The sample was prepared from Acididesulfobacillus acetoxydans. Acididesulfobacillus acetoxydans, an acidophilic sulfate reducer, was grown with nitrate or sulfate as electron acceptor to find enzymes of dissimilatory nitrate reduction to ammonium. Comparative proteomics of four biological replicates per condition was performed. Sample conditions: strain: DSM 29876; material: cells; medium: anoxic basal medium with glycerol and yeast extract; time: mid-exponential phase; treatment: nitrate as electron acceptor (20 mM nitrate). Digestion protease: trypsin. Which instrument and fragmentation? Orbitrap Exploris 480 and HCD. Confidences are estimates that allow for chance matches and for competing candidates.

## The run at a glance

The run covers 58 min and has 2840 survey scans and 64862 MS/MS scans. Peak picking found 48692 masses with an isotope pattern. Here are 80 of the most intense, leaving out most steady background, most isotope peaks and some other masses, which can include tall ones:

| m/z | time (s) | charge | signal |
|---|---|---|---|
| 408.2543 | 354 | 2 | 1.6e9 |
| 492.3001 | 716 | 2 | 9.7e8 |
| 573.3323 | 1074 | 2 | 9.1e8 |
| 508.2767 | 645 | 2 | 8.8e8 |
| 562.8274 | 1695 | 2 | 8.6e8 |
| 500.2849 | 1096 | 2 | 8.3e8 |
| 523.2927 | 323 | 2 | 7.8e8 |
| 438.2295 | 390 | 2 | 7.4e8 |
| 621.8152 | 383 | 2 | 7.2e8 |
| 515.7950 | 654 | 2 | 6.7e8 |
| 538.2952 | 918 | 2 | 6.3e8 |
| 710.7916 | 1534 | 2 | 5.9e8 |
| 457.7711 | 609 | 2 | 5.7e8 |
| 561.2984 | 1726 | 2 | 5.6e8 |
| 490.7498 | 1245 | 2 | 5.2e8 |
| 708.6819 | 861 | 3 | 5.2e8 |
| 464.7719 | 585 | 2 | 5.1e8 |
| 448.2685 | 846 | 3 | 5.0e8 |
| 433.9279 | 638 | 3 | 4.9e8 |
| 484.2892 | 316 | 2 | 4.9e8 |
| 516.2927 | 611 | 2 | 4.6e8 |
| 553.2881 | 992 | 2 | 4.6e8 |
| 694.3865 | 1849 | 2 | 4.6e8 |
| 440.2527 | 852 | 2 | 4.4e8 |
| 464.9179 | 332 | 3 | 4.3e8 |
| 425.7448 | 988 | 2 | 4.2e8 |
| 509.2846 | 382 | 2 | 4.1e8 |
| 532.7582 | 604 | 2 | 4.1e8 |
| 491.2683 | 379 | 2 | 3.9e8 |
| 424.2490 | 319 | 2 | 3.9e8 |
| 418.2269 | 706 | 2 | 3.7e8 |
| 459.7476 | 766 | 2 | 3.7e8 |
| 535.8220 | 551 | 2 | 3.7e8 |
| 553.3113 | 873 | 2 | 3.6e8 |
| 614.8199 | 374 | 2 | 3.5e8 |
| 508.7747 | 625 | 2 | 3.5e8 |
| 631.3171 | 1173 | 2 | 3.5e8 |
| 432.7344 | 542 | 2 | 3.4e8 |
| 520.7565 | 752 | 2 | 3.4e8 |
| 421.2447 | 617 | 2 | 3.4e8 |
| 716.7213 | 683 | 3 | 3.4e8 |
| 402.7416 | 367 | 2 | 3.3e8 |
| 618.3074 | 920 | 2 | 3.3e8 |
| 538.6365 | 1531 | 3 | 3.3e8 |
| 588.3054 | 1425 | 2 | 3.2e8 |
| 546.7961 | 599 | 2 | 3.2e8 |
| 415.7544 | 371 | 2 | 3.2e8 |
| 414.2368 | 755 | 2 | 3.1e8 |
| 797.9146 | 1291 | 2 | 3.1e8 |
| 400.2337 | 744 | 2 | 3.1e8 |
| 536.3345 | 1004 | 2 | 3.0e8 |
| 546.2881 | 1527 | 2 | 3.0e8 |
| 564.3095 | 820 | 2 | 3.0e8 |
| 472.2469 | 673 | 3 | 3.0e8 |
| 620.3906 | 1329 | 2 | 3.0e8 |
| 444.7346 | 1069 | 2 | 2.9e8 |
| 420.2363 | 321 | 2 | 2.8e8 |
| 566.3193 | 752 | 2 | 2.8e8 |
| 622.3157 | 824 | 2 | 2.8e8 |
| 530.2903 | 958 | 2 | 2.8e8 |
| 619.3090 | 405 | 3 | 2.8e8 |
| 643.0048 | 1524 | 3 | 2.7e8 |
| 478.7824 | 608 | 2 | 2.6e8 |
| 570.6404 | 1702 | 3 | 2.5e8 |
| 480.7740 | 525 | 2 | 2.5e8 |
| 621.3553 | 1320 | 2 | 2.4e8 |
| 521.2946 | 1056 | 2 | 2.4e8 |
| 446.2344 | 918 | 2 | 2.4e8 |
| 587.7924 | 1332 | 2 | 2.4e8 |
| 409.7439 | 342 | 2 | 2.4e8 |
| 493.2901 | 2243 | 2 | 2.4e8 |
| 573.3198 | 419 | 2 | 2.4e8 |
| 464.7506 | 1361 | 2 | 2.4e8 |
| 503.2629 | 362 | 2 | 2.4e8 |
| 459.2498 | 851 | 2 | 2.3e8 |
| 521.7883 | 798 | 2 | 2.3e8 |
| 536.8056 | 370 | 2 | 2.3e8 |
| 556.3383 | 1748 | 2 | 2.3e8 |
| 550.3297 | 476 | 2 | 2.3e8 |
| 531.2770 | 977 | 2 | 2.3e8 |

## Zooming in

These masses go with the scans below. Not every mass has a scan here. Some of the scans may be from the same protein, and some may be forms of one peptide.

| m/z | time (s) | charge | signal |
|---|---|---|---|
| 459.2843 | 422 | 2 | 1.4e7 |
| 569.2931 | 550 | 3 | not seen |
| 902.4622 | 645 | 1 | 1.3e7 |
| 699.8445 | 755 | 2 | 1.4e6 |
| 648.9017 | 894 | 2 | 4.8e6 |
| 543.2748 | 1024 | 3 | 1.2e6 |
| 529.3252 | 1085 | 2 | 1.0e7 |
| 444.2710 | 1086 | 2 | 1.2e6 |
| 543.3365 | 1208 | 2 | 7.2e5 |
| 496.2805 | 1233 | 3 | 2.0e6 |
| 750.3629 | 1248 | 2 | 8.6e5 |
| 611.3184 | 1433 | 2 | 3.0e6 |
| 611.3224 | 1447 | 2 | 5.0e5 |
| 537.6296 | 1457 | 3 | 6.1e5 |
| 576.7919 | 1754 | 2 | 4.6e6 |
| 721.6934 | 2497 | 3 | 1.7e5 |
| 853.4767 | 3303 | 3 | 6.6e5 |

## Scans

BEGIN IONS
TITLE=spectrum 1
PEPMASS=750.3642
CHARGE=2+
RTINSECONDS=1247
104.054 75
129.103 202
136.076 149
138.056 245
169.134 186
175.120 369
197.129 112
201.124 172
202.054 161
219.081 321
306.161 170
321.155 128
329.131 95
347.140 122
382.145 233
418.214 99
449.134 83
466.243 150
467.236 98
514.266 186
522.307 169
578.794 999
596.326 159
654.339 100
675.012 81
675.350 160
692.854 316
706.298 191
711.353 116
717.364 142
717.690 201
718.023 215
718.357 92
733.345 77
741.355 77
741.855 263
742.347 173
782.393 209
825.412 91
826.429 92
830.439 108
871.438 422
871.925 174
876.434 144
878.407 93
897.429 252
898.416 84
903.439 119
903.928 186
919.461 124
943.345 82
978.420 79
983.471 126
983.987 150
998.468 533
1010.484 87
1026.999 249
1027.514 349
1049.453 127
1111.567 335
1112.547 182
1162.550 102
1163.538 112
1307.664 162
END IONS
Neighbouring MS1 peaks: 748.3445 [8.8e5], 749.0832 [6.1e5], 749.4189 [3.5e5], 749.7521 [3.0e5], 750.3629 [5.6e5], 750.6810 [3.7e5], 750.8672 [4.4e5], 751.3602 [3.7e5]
Peptide call: DIDERGYEAIYR
Probability correct: 99%
Competing matches: -
Source protein: Alcohol dehydrogenase (DEACI_1273, A0A8S0X475)
Labelled peaks:
ion	m/z
y9^2+	578.794
y7	871.438
y1	175.120
y8	1027.514
y11^2+	692.854
parent-17^2+	741.855
y8^2+	514.266
a2	201.124
y4	522.307
imm(Y)	136.076
y2-17	321.155
b9	1049.453
b10	1162.550
b8	978.420
parent-18^2+	741.355
Probable co-eluting peptide: AM[Oxidation]YIM[Oxidation]GEDPVLTDADANHVR/3 at m/z 750.68, with b2 219.081, b3 382.145, y5 596.326, y6 711.353, y7 782.393, y8 897.429, y9 998.468

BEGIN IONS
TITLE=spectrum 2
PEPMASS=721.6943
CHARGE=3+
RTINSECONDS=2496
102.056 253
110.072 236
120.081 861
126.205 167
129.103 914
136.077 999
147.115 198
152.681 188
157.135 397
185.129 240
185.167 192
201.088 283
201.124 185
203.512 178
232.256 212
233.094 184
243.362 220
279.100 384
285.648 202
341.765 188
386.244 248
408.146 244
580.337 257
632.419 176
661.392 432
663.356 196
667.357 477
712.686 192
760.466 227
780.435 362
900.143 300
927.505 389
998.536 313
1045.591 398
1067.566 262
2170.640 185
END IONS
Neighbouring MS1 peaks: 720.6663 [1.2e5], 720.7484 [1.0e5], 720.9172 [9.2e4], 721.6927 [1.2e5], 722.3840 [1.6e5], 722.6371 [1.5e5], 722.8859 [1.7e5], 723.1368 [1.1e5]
Peptide call: YDEAGSLDEALAFLSGHPAAK picked at isotope +1
Probability correct: 90%
Competing matches: -
Source protein: CO dehydrogenase flavoprotein C-terminal domain (DEACI_0300, A0A8S0W5B7)
Labelled peaks:
ion	m/z
imm(Y)	136.077
y1-18	129.103
imm(F)	120.081
y7	667.357
int. AL-28	157.135
y9	927.505
b2	279.100
y8	780.435
y10	998.536
int. EA	201.088
imm(E)	102.056
y4	386.244
b3	408.146
int. AL	185.129
imm(H)	110.072
y1	147.115
y2-17	201.124

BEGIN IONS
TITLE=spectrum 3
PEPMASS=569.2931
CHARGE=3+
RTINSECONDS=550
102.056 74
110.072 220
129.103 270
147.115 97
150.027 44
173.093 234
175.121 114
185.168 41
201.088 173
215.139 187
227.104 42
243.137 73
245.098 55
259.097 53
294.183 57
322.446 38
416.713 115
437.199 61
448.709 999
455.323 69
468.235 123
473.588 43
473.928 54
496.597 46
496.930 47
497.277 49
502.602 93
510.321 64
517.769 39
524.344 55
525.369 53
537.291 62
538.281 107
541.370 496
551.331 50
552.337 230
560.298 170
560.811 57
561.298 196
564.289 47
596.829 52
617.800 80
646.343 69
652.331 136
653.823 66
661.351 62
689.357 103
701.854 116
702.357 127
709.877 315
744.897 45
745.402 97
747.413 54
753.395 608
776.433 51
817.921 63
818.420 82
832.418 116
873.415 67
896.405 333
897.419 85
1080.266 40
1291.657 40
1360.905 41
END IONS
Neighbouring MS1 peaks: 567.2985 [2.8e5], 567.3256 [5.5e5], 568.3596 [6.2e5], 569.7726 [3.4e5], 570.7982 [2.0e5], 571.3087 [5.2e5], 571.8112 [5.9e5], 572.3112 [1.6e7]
Peptide call: AESPEALRQERYEK
Probability correct: 99%
Competing matches: -
Source protein: Acetyl-coenzyme A carboxylase carboxyl transferase subunit alpha (accA, A0A8S0W915)
Labelled peaks:
ion	m/z
y12^2+	753.395
y11^2+	709.877
y1-18	129.103
a2	173.093
b2	201.088
y1	147.115
y12^3+	502.602
y13^2+ iso1	818.420
imm(E)	102.056
y13^2+	817.921
y10^2+	661.351
y9^2+	596.829
y11^3+	473.588

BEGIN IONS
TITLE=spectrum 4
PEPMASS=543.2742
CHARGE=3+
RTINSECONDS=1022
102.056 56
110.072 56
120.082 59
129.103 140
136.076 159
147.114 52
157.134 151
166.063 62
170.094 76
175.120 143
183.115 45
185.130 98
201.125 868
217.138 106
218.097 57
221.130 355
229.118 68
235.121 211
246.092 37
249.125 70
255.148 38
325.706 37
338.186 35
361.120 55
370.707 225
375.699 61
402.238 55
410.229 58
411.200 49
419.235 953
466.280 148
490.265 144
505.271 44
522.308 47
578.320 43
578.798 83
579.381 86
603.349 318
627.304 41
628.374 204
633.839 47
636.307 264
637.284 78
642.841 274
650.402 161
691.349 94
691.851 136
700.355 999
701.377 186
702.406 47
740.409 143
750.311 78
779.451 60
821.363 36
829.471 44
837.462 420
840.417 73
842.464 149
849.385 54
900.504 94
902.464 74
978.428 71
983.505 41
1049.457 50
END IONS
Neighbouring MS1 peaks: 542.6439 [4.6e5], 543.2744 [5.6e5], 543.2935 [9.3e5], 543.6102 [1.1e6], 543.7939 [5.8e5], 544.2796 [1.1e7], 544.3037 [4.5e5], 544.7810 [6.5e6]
Against scan 1, the neutral mass is about 128.09 Da heavier. The peaks in common include that scan's b8 and b9. Shifted by that mass, divided by the ion's charge: scan 1's y4 to 650.402 (y5 here), y8^2+ to 578.320 (y9^2+ here), y9^2+ to 642.841 (y10^2+ here).
Peptide call: DIDERGYEAIYRK
Probability correct: 99%
Competing matches: -
Source protein: Alcohol dehydrogenase (DEACI_1273, A0A8S0X475)
Labelled peaks:
ion	m/z
y11^2+	700.355
a2	201.125
y10^2+	642.841
y5	650.402
imm(Y)	136.076
y3	466.280
y1-18	129.103
y11-17^2+	691.851
y11-18^2+	691.349
b8	978.428
b2	229.118
y6	779.451
imm(E)	102.056
b7	849.385
y1	147.114
b9	1049.457
y10-18^2+	633.839
y9^2+	578.320
y5^2+	325.706
Probable co-eluting peptide: TFPHLVTDR/2 at m/z 543.30, with y1 175.120, b2 249.125, y4 490.265, y5 603.349, y6 740.409, y7 837.462

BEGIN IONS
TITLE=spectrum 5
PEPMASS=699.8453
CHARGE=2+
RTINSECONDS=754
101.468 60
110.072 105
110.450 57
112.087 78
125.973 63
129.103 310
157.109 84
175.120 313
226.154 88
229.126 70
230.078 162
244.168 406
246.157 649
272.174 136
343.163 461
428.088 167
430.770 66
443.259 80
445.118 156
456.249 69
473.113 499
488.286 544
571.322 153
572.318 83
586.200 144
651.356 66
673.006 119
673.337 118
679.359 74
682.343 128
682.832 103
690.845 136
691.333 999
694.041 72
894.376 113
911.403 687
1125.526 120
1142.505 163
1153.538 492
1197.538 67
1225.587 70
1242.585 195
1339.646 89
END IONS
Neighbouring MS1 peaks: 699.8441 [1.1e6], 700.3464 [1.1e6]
Peptide call: RAYAYGNDLEAR
Probability correct: 90%
Competing matches: -
Source protein: Alcohol dehydrogenase (DEACI_1273, A0A8S0X475)
Labelled peaks:
ion	m/z
parent-17^2+	691.333
b8	911.403
y2	246.157
y4	488.286
b10	1153.538
int. NDL	343.163
y1	175.120
y11	1242.585
int. ND	230.078
parent-18^2+	690.845
b6	682.343
b8-17	894.376
y1-18	157.109
imm(R-17)	112.087

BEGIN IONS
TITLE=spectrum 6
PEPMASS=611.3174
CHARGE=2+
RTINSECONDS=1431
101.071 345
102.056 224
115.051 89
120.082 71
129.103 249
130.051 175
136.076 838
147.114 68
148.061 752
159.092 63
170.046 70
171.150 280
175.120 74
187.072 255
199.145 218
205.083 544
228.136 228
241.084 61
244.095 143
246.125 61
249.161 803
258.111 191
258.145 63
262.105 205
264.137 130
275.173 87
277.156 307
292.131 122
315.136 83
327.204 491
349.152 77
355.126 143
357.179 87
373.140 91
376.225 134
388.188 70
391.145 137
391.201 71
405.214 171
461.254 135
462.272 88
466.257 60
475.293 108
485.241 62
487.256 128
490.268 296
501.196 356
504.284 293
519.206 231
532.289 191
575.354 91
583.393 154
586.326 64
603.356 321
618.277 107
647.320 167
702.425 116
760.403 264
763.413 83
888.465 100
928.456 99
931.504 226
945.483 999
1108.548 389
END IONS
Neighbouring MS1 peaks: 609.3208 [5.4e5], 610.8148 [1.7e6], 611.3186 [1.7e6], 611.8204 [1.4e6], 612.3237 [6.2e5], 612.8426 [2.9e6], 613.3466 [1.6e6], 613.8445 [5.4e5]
Peptide call: IYGQLDAWQK
Probability correct: 99%
Competing matches: -
Source protein: Acetyl-coenzyme A carboxylase carboxyl transferase subunit alpha (accA, A0A8S0W915)
Labelled peaks:
ion	m/z
y8	945.483
imm(Y)	136.076
a2	249.161
y9	1108.548
imm(Q)	101.071
b2	277.156
y6	760.403
y1-18	129.103
y4	532.289
y5	647.320
y3	461.254
y7	888.465
y8-17	928.456
y2	275.173
int. QLD	357.179
int. YGQ	349.152
y1	147.114
imm(W)	159.092
y2-17	258.145
Probable co-eluting peptide: VVQYLVQEGGE/2 at m/z 610.82, with y1 148.061, b2 199.145, y2 205.083, y3 262.105, b3 327.204, b4 490.268, y5 519.206, b5 603.356, y6 618.277, b6 702.425

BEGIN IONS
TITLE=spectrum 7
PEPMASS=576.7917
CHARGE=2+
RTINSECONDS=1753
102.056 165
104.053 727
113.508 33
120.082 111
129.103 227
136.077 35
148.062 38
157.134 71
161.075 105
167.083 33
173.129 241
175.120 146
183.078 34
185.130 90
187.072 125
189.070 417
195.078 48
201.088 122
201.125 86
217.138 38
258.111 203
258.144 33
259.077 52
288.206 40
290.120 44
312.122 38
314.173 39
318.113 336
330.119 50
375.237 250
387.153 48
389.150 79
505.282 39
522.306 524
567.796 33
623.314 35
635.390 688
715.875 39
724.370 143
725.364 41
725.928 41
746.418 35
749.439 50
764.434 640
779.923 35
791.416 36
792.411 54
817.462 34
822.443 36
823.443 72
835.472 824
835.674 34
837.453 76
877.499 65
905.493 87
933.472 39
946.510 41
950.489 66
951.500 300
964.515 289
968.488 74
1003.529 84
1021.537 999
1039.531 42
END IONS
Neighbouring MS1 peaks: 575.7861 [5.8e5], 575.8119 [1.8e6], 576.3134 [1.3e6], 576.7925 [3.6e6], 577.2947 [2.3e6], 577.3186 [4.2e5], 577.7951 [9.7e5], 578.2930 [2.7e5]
Peptide call: MGEAELFSIR
Probability correct: 99%
Competing matches: -
Source protein: CO dehydrogenase flavoprotein C-terminal domain (DEACI_0300, A0A8S0W5B7)
Labelled peaks:
ion	m/z
y9	1021.537
y7	835.472
imm(M)	104.053
y5	635.390
y6	764.434
y4	522.306
b2	189.070
b3	318.113
y8	964.515
y3	375.237
int. SI-28	173.129
int. GEA	258.111
imm(E)	102.056
y1	175.120
int. GE	187.072
int. EA	201.088
imm(F)	120.082
a2	161.075
int. SI	201.125
y9-18	1003.529
b4	389.150
int. GEAE	387.153
a3	290.120
y8-18	946.510
y2	288.206
y4-17	505.282
int. AEL	314.173
y6-18	746.418
y7-18	817.462
int. EA-18	183.078
Probable co-eluting peptide: IAMITLDYGR/2 at m/z 576.81, with b2 185.130, y5 623.314, y6 724.370, y7 837.453, y8 968.488, y9 1039.531

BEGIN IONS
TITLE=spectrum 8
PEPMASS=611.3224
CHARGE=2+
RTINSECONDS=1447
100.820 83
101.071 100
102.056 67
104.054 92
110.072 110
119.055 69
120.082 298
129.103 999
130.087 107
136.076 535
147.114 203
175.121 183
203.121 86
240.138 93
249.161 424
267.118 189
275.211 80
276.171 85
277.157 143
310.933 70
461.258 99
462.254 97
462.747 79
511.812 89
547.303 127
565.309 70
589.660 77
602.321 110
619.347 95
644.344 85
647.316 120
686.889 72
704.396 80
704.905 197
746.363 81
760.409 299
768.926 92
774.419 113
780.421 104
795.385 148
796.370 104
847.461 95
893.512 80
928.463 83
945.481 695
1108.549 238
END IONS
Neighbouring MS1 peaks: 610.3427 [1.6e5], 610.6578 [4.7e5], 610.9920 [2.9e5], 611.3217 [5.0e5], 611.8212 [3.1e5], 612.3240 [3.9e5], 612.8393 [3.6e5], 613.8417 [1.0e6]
The same precursor as scan 6 and at about the same time. The peaks in common include that scan's b2, y1, y3, y5, y6, y8 and y9.
Peptide call: IYGQLDAWQK
Probability correct: 99%
Competing matches: -
Source protein: Acetyl-coenzyme A carboxylase carboxyl transferase subunit alpha (accA, A0A8S0W915)
Labelled peaks:
ion	m/z
y1-18	129.103
y8	945.481
imm(Y)	136.076
a2	249.161
y6	760.409
y9	1108.549
y1	147.114
b2	277.157
y5	647.316
parent-18^2+	602.321
y1-17	130.087
imm(Q)	101.071
y3	461.258
y8-17	928.463

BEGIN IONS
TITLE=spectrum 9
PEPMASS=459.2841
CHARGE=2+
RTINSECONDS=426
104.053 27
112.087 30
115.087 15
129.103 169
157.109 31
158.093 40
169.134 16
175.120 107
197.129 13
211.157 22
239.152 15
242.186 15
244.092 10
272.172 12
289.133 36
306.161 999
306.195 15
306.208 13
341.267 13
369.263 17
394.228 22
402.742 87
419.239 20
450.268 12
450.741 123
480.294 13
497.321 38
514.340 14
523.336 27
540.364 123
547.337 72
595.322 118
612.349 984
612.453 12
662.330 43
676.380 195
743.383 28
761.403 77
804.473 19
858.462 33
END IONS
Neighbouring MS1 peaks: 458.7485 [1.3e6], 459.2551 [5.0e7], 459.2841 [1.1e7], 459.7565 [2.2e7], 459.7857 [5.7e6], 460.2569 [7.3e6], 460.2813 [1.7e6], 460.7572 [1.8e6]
Peptide call: LKEKFPR
Probability correct: 99%
Competing matches: -
Source protein: Dissimilatory sulfite reductase (Desulfoviridin), alpha/beta subunit (DEACI_2560, A0A8S0W8K8)
Labelled peaks:
ion	m/z
y5	676.380
y1	175.120
y6^2+	402.742
y4	547.337
y1-17	158.093
y1-18	157.109
imm(R-17)	112.087
y6-17^2+	394.228
y3	419.239
y6	804.473
b2	242.186
y2	272.172

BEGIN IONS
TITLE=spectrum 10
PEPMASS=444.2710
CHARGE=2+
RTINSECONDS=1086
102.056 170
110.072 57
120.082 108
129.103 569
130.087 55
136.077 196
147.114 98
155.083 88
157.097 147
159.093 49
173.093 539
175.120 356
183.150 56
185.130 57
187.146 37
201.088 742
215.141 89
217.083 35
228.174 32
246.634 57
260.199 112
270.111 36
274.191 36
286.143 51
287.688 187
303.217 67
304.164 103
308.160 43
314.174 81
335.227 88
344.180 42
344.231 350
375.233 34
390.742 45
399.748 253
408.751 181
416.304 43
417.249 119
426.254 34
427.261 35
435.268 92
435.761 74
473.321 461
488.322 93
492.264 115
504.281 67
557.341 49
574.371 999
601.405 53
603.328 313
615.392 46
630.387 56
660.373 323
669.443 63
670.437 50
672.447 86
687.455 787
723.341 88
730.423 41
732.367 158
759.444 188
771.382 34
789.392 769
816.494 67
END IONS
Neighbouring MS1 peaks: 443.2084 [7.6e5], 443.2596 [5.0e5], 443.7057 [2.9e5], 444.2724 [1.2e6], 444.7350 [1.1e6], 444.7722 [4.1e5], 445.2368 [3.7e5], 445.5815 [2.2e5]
Peptide call: AELTGIKR
Probability correct: 99%
Competing matches: -
Source protein: CO dehydrogenase flavoprotein C-terminal domain (DEACI_0300, A0A8S0W5B7)
Labelled peaks:
ion	m/z
y5	574.371
y6	687.455
b2	201.088
a2	173.093
y4	473.321
y1	175.120
y6^2+	344.231
y7-18^2+	399.748
y5^2+	287.688
y7^2+	408.751
imm(E)	102.056
parent-18^2+	435.268
int. LT	215.141
y6-18^2+	335.227
b3	314.174
parent-17^2+	435.761
y2	303.217
y7	816.494
y6-18	669.443
y6-17	670.437
y5-17	557.341
y3	416.304
int. LT-28	187.146

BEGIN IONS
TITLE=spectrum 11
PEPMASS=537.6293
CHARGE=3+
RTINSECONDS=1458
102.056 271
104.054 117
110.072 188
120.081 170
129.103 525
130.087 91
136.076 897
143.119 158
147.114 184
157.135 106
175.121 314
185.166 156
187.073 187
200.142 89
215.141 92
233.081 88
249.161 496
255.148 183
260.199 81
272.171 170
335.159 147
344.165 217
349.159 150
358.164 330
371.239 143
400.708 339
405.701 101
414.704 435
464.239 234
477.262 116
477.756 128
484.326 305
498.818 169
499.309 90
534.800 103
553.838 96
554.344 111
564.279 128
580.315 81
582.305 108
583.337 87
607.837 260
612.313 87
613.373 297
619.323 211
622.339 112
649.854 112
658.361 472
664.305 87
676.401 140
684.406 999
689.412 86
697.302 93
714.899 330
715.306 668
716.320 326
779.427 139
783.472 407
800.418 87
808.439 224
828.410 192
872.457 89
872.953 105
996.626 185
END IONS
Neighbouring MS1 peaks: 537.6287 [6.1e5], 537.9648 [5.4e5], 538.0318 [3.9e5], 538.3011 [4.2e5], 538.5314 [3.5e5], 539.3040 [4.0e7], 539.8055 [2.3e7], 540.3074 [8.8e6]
Peptide call: EYREHLVAELVPR
Probability correct: 99%
Competing matches: -
Source protein: CO dehydrogenase flavoprotein C-terminal domain (DEACI_0300, A0A8S0W5B7)
Labelled peaks:
ion	m/z
y6	684.406
imm(Y)	136.076
b5	715.306
b6^2+	414.704
y7	783.472
b5^2+	358.164
y1	175.121
y4	484.326
y5	613.373
a1	102.056
b7^2+	464.239
b6	828.410
imm(H)	110.072
y2-17	255.148
y2	272.171
b5-18^2+	349.159
y3	371.239
b9^2+	564.279
b6-18^2+	405.701
b5-18	697.302
b10-17^2+	612.313

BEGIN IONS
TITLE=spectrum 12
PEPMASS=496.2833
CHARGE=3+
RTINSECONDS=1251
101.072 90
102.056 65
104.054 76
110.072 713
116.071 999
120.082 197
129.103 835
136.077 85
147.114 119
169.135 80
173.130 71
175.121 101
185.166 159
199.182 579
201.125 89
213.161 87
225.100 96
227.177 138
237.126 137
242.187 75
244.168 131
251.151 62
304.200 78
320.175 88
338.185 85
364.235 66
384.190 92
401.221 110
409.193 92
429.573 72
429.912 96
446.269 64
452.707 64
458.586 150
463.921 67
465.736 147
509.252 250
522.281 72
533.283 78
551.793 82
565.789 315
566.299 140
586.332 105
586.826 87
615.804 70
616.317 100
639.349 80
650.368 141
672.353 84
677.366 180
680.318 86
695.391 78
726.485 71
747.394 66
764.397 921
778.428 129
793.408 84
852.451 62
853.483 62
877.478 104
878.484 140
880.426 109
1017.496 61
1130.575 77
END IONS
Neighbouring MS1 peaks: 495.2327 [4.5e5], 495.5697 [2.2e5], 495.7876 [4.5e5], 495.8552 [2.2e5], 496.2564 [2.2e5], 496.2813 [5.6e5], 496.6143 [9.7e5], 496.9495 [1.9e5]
Peptide call: LSHYLEHHLIKP
Probability correct: 99%
Competing matches: -
Source protein: Dissimilatory sulfite reductase (Desulfoviridin), alpha/beta subunit (DEACI_2560, A0A8S0W8K8)
Labelled peaks:
ion	m/z
y1	116.071
imm(H)	110.072
b9^2+	565.789
b8^2+	509.252
y11^3+	458.586
y2	244.168
b7	880.426
y10^3+ iso1	429.912
b2	201.125
b3-18	320.175
b3	338.185
imm(Y)	136.077
y5^2+	304.200
b9	1130.575
y10^3+	429.573
a2	173.130
int. HLI	364.235
imm(E)	102.056
b8	1017.496

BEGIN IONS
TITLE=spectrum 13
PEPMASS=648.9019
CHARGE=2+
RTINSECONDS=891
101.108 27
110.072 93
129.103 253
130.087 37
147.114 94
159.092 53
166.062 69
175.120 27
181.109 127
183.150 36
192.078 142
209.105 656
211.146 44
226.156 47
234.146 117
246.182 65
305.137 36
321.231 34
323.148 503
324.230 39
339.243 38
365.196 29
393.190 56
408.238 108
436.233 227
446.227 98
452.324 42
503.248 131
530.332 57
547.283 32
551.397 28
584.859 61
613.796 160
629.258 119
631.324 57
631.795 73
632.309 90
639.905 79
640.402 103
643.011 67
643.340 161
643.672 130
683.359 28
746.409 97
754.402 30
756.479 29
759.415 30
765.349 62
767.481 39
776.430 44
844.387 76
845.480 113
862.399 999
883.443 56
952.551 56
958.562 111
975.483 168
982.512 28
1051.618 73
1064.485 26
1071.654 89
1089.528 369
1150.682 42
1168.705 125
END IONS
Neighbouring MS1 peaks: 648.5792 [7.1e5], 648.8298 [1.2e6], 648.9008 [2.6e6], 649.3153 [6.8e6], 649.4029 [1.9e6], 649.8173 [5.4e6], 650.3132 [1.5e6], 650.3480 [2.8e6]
Peptide call: KPLLVTDQGVVK
Probability correct: 99%
Competing matches: -
Source protein: Alcohol dehydrogenase (DEACI_1273, A0A8S0X475)
Labelled peaks:
ion	m/z
y1-18	129.103
y11	1168.705
y8	845.480
y9	958.562
parent-18^2+ iso1	640.402
y7	746.409
y1	147.114
y10	1071.654
parent-18^2+	639.905
b10	1051.618
y2	246.182
y11^2+	584.859
y5	530.332
b9	952.551
b2	226.156
b11	1150.682
b4	452.324
b7	767.481
b3	339.243
y1-17	130.087
b3-18	321.231
y7-17^2+	365.196
b5	551.397
a1	101.108
Probable co-eluting peptide: AHNIPDFGPDSK/2 at m/z 649.32, with b2 209.105, y2 234.146, b3 323.148, b4 436.233, y4 446.227, y5 503.248, y7 765.349, y8 862.399, y9 975.483, b10 1064.485, y10 1089.528

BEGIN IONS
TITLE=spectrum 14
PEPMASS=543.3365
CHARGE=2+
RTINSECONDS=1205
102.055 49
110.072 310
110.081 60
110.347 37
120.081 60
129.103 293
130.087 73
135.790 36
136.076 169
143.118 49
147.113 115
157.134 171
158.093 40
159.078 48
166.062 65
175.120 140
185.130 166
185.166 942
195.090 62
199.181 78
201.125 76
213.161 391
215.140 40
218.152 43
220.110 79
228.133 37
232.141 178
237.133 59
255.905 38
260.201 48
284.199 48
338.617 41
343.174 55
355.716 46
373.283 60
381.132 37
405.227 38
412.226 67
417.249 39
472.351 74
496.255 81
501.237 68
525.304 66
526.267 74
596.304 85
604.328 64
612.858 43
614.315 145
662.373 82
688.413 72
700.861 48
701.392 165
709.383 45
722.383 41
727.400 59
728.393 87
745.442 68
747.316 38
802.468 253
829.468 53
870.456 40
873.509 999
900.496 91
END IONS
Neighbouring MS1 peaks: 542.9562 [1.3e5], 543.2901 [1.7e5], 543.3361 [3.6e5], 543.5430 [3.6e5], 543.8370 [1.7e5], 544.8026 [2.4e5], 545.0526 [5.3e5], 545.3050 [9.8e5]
Peptide call: VIAGGTDVLIK
Probability correct: 99%
Competing matches: -
Source protein: CO dehydrogenase flavoprotein C-terminal domain (DEACI_0300, A0A8S0W5B7)
Labelled peaks:
ion	m/z
y9	873.509
a2	185.166
b2	213.161
y1-18	129.103
y8	802.468
int. IA-28	157.134
int. IA	185.130
b7	614.315
y1	147.113
b7-18	596.304
y4	472.351
y1-17	130.087
y7	745.442
y3	373.283
b3	284.199
y2	260.201
int. GT	159.078

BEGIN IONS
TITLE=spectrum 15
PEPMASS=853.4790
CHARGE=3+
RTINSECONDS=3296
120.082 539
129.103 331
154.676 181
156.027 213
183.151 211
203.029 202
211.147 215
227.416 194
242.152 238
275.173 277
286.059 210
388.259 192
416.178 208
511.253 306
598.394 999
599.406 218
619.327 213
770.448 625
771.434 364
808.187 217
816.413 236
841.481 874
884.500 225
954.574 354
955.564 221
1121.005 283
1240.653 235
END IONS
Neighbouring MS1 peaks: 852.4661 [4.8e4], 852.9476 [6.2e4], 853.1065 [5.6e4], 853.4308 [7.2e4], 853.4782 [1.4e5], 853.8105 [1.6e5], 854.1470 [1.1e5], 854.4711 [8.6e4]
Peptide call: TADGAIFLGPLTTFAQIAGDPLLQK
Probability correct: 90%
Competing matches: -
Source protein: CO dehydrogenase flavoprotein C-terminal domain (DEACI_0300, A0A8S0W5B7)
Labelled peaks:
ion	m/z
y5	598.394
y8	841.481
y7	770.448
imm(F)	120.082
y9	954.574
y1-18	129.103
b6-18	511.253
y2	275.173
int. QI	242.152
b13-18	1240.653
int. PL	211.147
int. PL-28	183.151
b5	416.178
y3	388.259

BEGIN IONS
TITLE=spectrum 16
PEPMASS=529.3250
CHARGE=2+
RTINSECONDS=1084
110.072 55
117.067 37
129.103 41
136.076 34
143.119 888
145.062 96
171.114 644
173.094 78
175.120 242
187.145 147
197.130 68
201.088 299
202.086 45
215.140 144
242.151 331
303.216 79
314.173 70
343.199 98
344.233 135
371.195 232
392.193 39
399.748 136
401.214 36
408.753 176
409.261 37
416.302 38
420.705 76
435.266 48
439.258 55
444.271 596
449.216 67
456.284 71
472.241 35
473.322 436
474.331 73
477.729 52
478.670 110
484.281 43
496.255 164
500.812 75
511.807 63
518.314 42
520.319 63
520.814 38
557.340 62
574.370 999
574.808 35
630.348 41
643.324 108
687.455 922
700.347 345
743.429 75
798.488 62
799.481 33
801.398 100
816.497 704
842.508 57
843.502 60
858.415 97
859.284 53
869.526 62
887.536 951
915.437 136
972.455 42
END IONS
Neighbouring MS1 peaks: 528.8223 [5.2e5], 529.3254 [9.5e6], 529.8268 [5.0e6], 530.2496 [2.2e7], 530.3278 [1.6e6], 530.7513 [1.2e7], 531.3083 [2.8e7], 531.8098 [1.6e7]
Against scan 10, the neutral mass is about 170.11 Da heavier. Recurring here: that scan's y2, y3, y4, y5, y6, y6^2+, y7 and y7^2+. Shifted by that mass: scan 10's b2 to 371.195 (b4 here), b3 to 484.281 (b5 here).
Peptide call: GLAELTGIKR
Probability correct: 99%
Competing matches: -
Source protein: CO dehydrogenase flavoprotein C-terminal domain (DEACI_0300, A0A8S0W5B7)
Labelled peaks:
ion	m/z
y5	574.370
y8	887.536
y6	687.455
a2	143.119
y7	816.497
b2	171.114
y8^2+	444.271
y4	473.322
b3	242.151
int. AE	201.088
y1	175.120
b4	371.195
y7^2+	408.753
int. LT-28	187.145
int. LT	215.140
y7-18^2+	399.748
y6^2+	344.233
a4	343.199
y2	303.216
int. AE-28	173.094
y9^2+	500.812
a5	456.284
int. LAE	314.173
int. LT-18	197.130
parent-18^2+	520.319
y8-18	869.526
y5-17	557.340
y7-18	798.488
y8-18^2+	435.266
b5	484.281
parent-17^2+	520.814
y3	416.302

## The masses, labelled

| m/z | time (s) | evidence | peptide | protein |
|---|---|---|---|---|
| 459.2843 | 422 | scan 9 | LKEKFPR | Dissimilatory sulfite reductase (Desulfoviridin), alpha/beta subunit (A0A8S0W8K8) |
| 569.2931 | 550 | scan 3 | AESPEALRQERYEK | accA |
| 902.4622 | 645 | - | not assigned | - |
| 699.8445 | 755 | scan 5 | RAYAYGNDLEAR | Alcohol dehydrogenase (A0A8S0X475) |
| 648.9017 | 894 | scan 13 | KPLLVTDQGVVK | Alcohol dehydrogenase (A0A8S0X475) |
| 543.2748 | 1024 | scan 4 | DIDERGYEAIYRK | Alcohol dehydrogenase (A0A8S0X475) |
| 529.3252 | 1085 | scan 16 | GLAELTGIKR | CO dehydrogenase flavoprotein C-terminal domain (A0A8S0W5B7) |
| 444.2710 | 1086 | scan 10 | AELTGIKR | CO dehydrogenase flavoprotein C-terminal domain (A0A8S0W5B7) |
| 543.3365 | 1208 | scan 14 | VIAGGTDVLIK | CO dehydrogenase flavoprotein C-terminal domain (A0A8S0W5B7) |
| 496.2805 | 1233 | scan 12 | LSHYLEHHLIKP | Dissimilatory sulfite reductase (Desulfoviridin), alpha/beta subunit (A0A8S0W8K8) |
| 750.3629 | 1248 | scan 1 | DIDERGYEAIYR | Alcohol dehydrogenase (A0A8S0X475) |
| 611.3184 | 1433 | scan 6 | IYGQLDAWQK | accA |
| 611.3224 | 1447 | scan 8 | IYGQLDAWQK | accA |
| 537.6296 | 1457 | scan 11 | EYREHLVAELVPR | CO dehydrogenase flavoprotein C-terminal domain (A0A8S0W5B7) |
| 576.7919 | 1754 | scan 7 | MGEAELFSIR | CO dehydrogenase flavoprotein C-terminal domain (A0A8S0W5B7) |
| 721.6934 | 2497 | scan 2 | YDEAGSLDEALAFLSGHPAAK picked at isotope +1 | CO dehydrogenase flavoprotein C-terminal domain (A0A8S0W5B7) |
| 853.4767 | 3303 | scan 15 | TADGAIFLGPLTTFAQIAGDPLLQK | CO dehydrogenase flavoprotein C-terminal domain (A0A8S0W5B7) |

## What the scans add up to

- Scans 1, 4, 5 and 13: 4 peptides of Alcohol dehydrogenase (DEACI_1273, A0A8S0X475). These scans cover residues 39-50, 238-249 and 377-389 of its 392 residues.
- Scans 2, 7, 10, 11, 14, 15 and 16: 7 peptides of CO dehydrogenase flavoprotein C-terminal domain (DEACI_0300, A0A8S0W5B7). These scans cover residues 7-38, 44-88 and 267-279 of its 294 residues.
- Scans 3, 6 and 8: 2 peptides of Acetyl-coenzyme A carboxylase carboxyl transferase subunit alpha (accA, A0A8S0W915). These scans cover residues 50-59 and 295-308 of its 361 residues.
- Scans 9 and 12: 2 peptides of Dissimilatory sulfite reductase (Desulfoviridin), alpha/beta subunit (DEACI_2560, A0A8S0W8K8). These scans cover residues 54-60 and 200-211 of its 211 residues.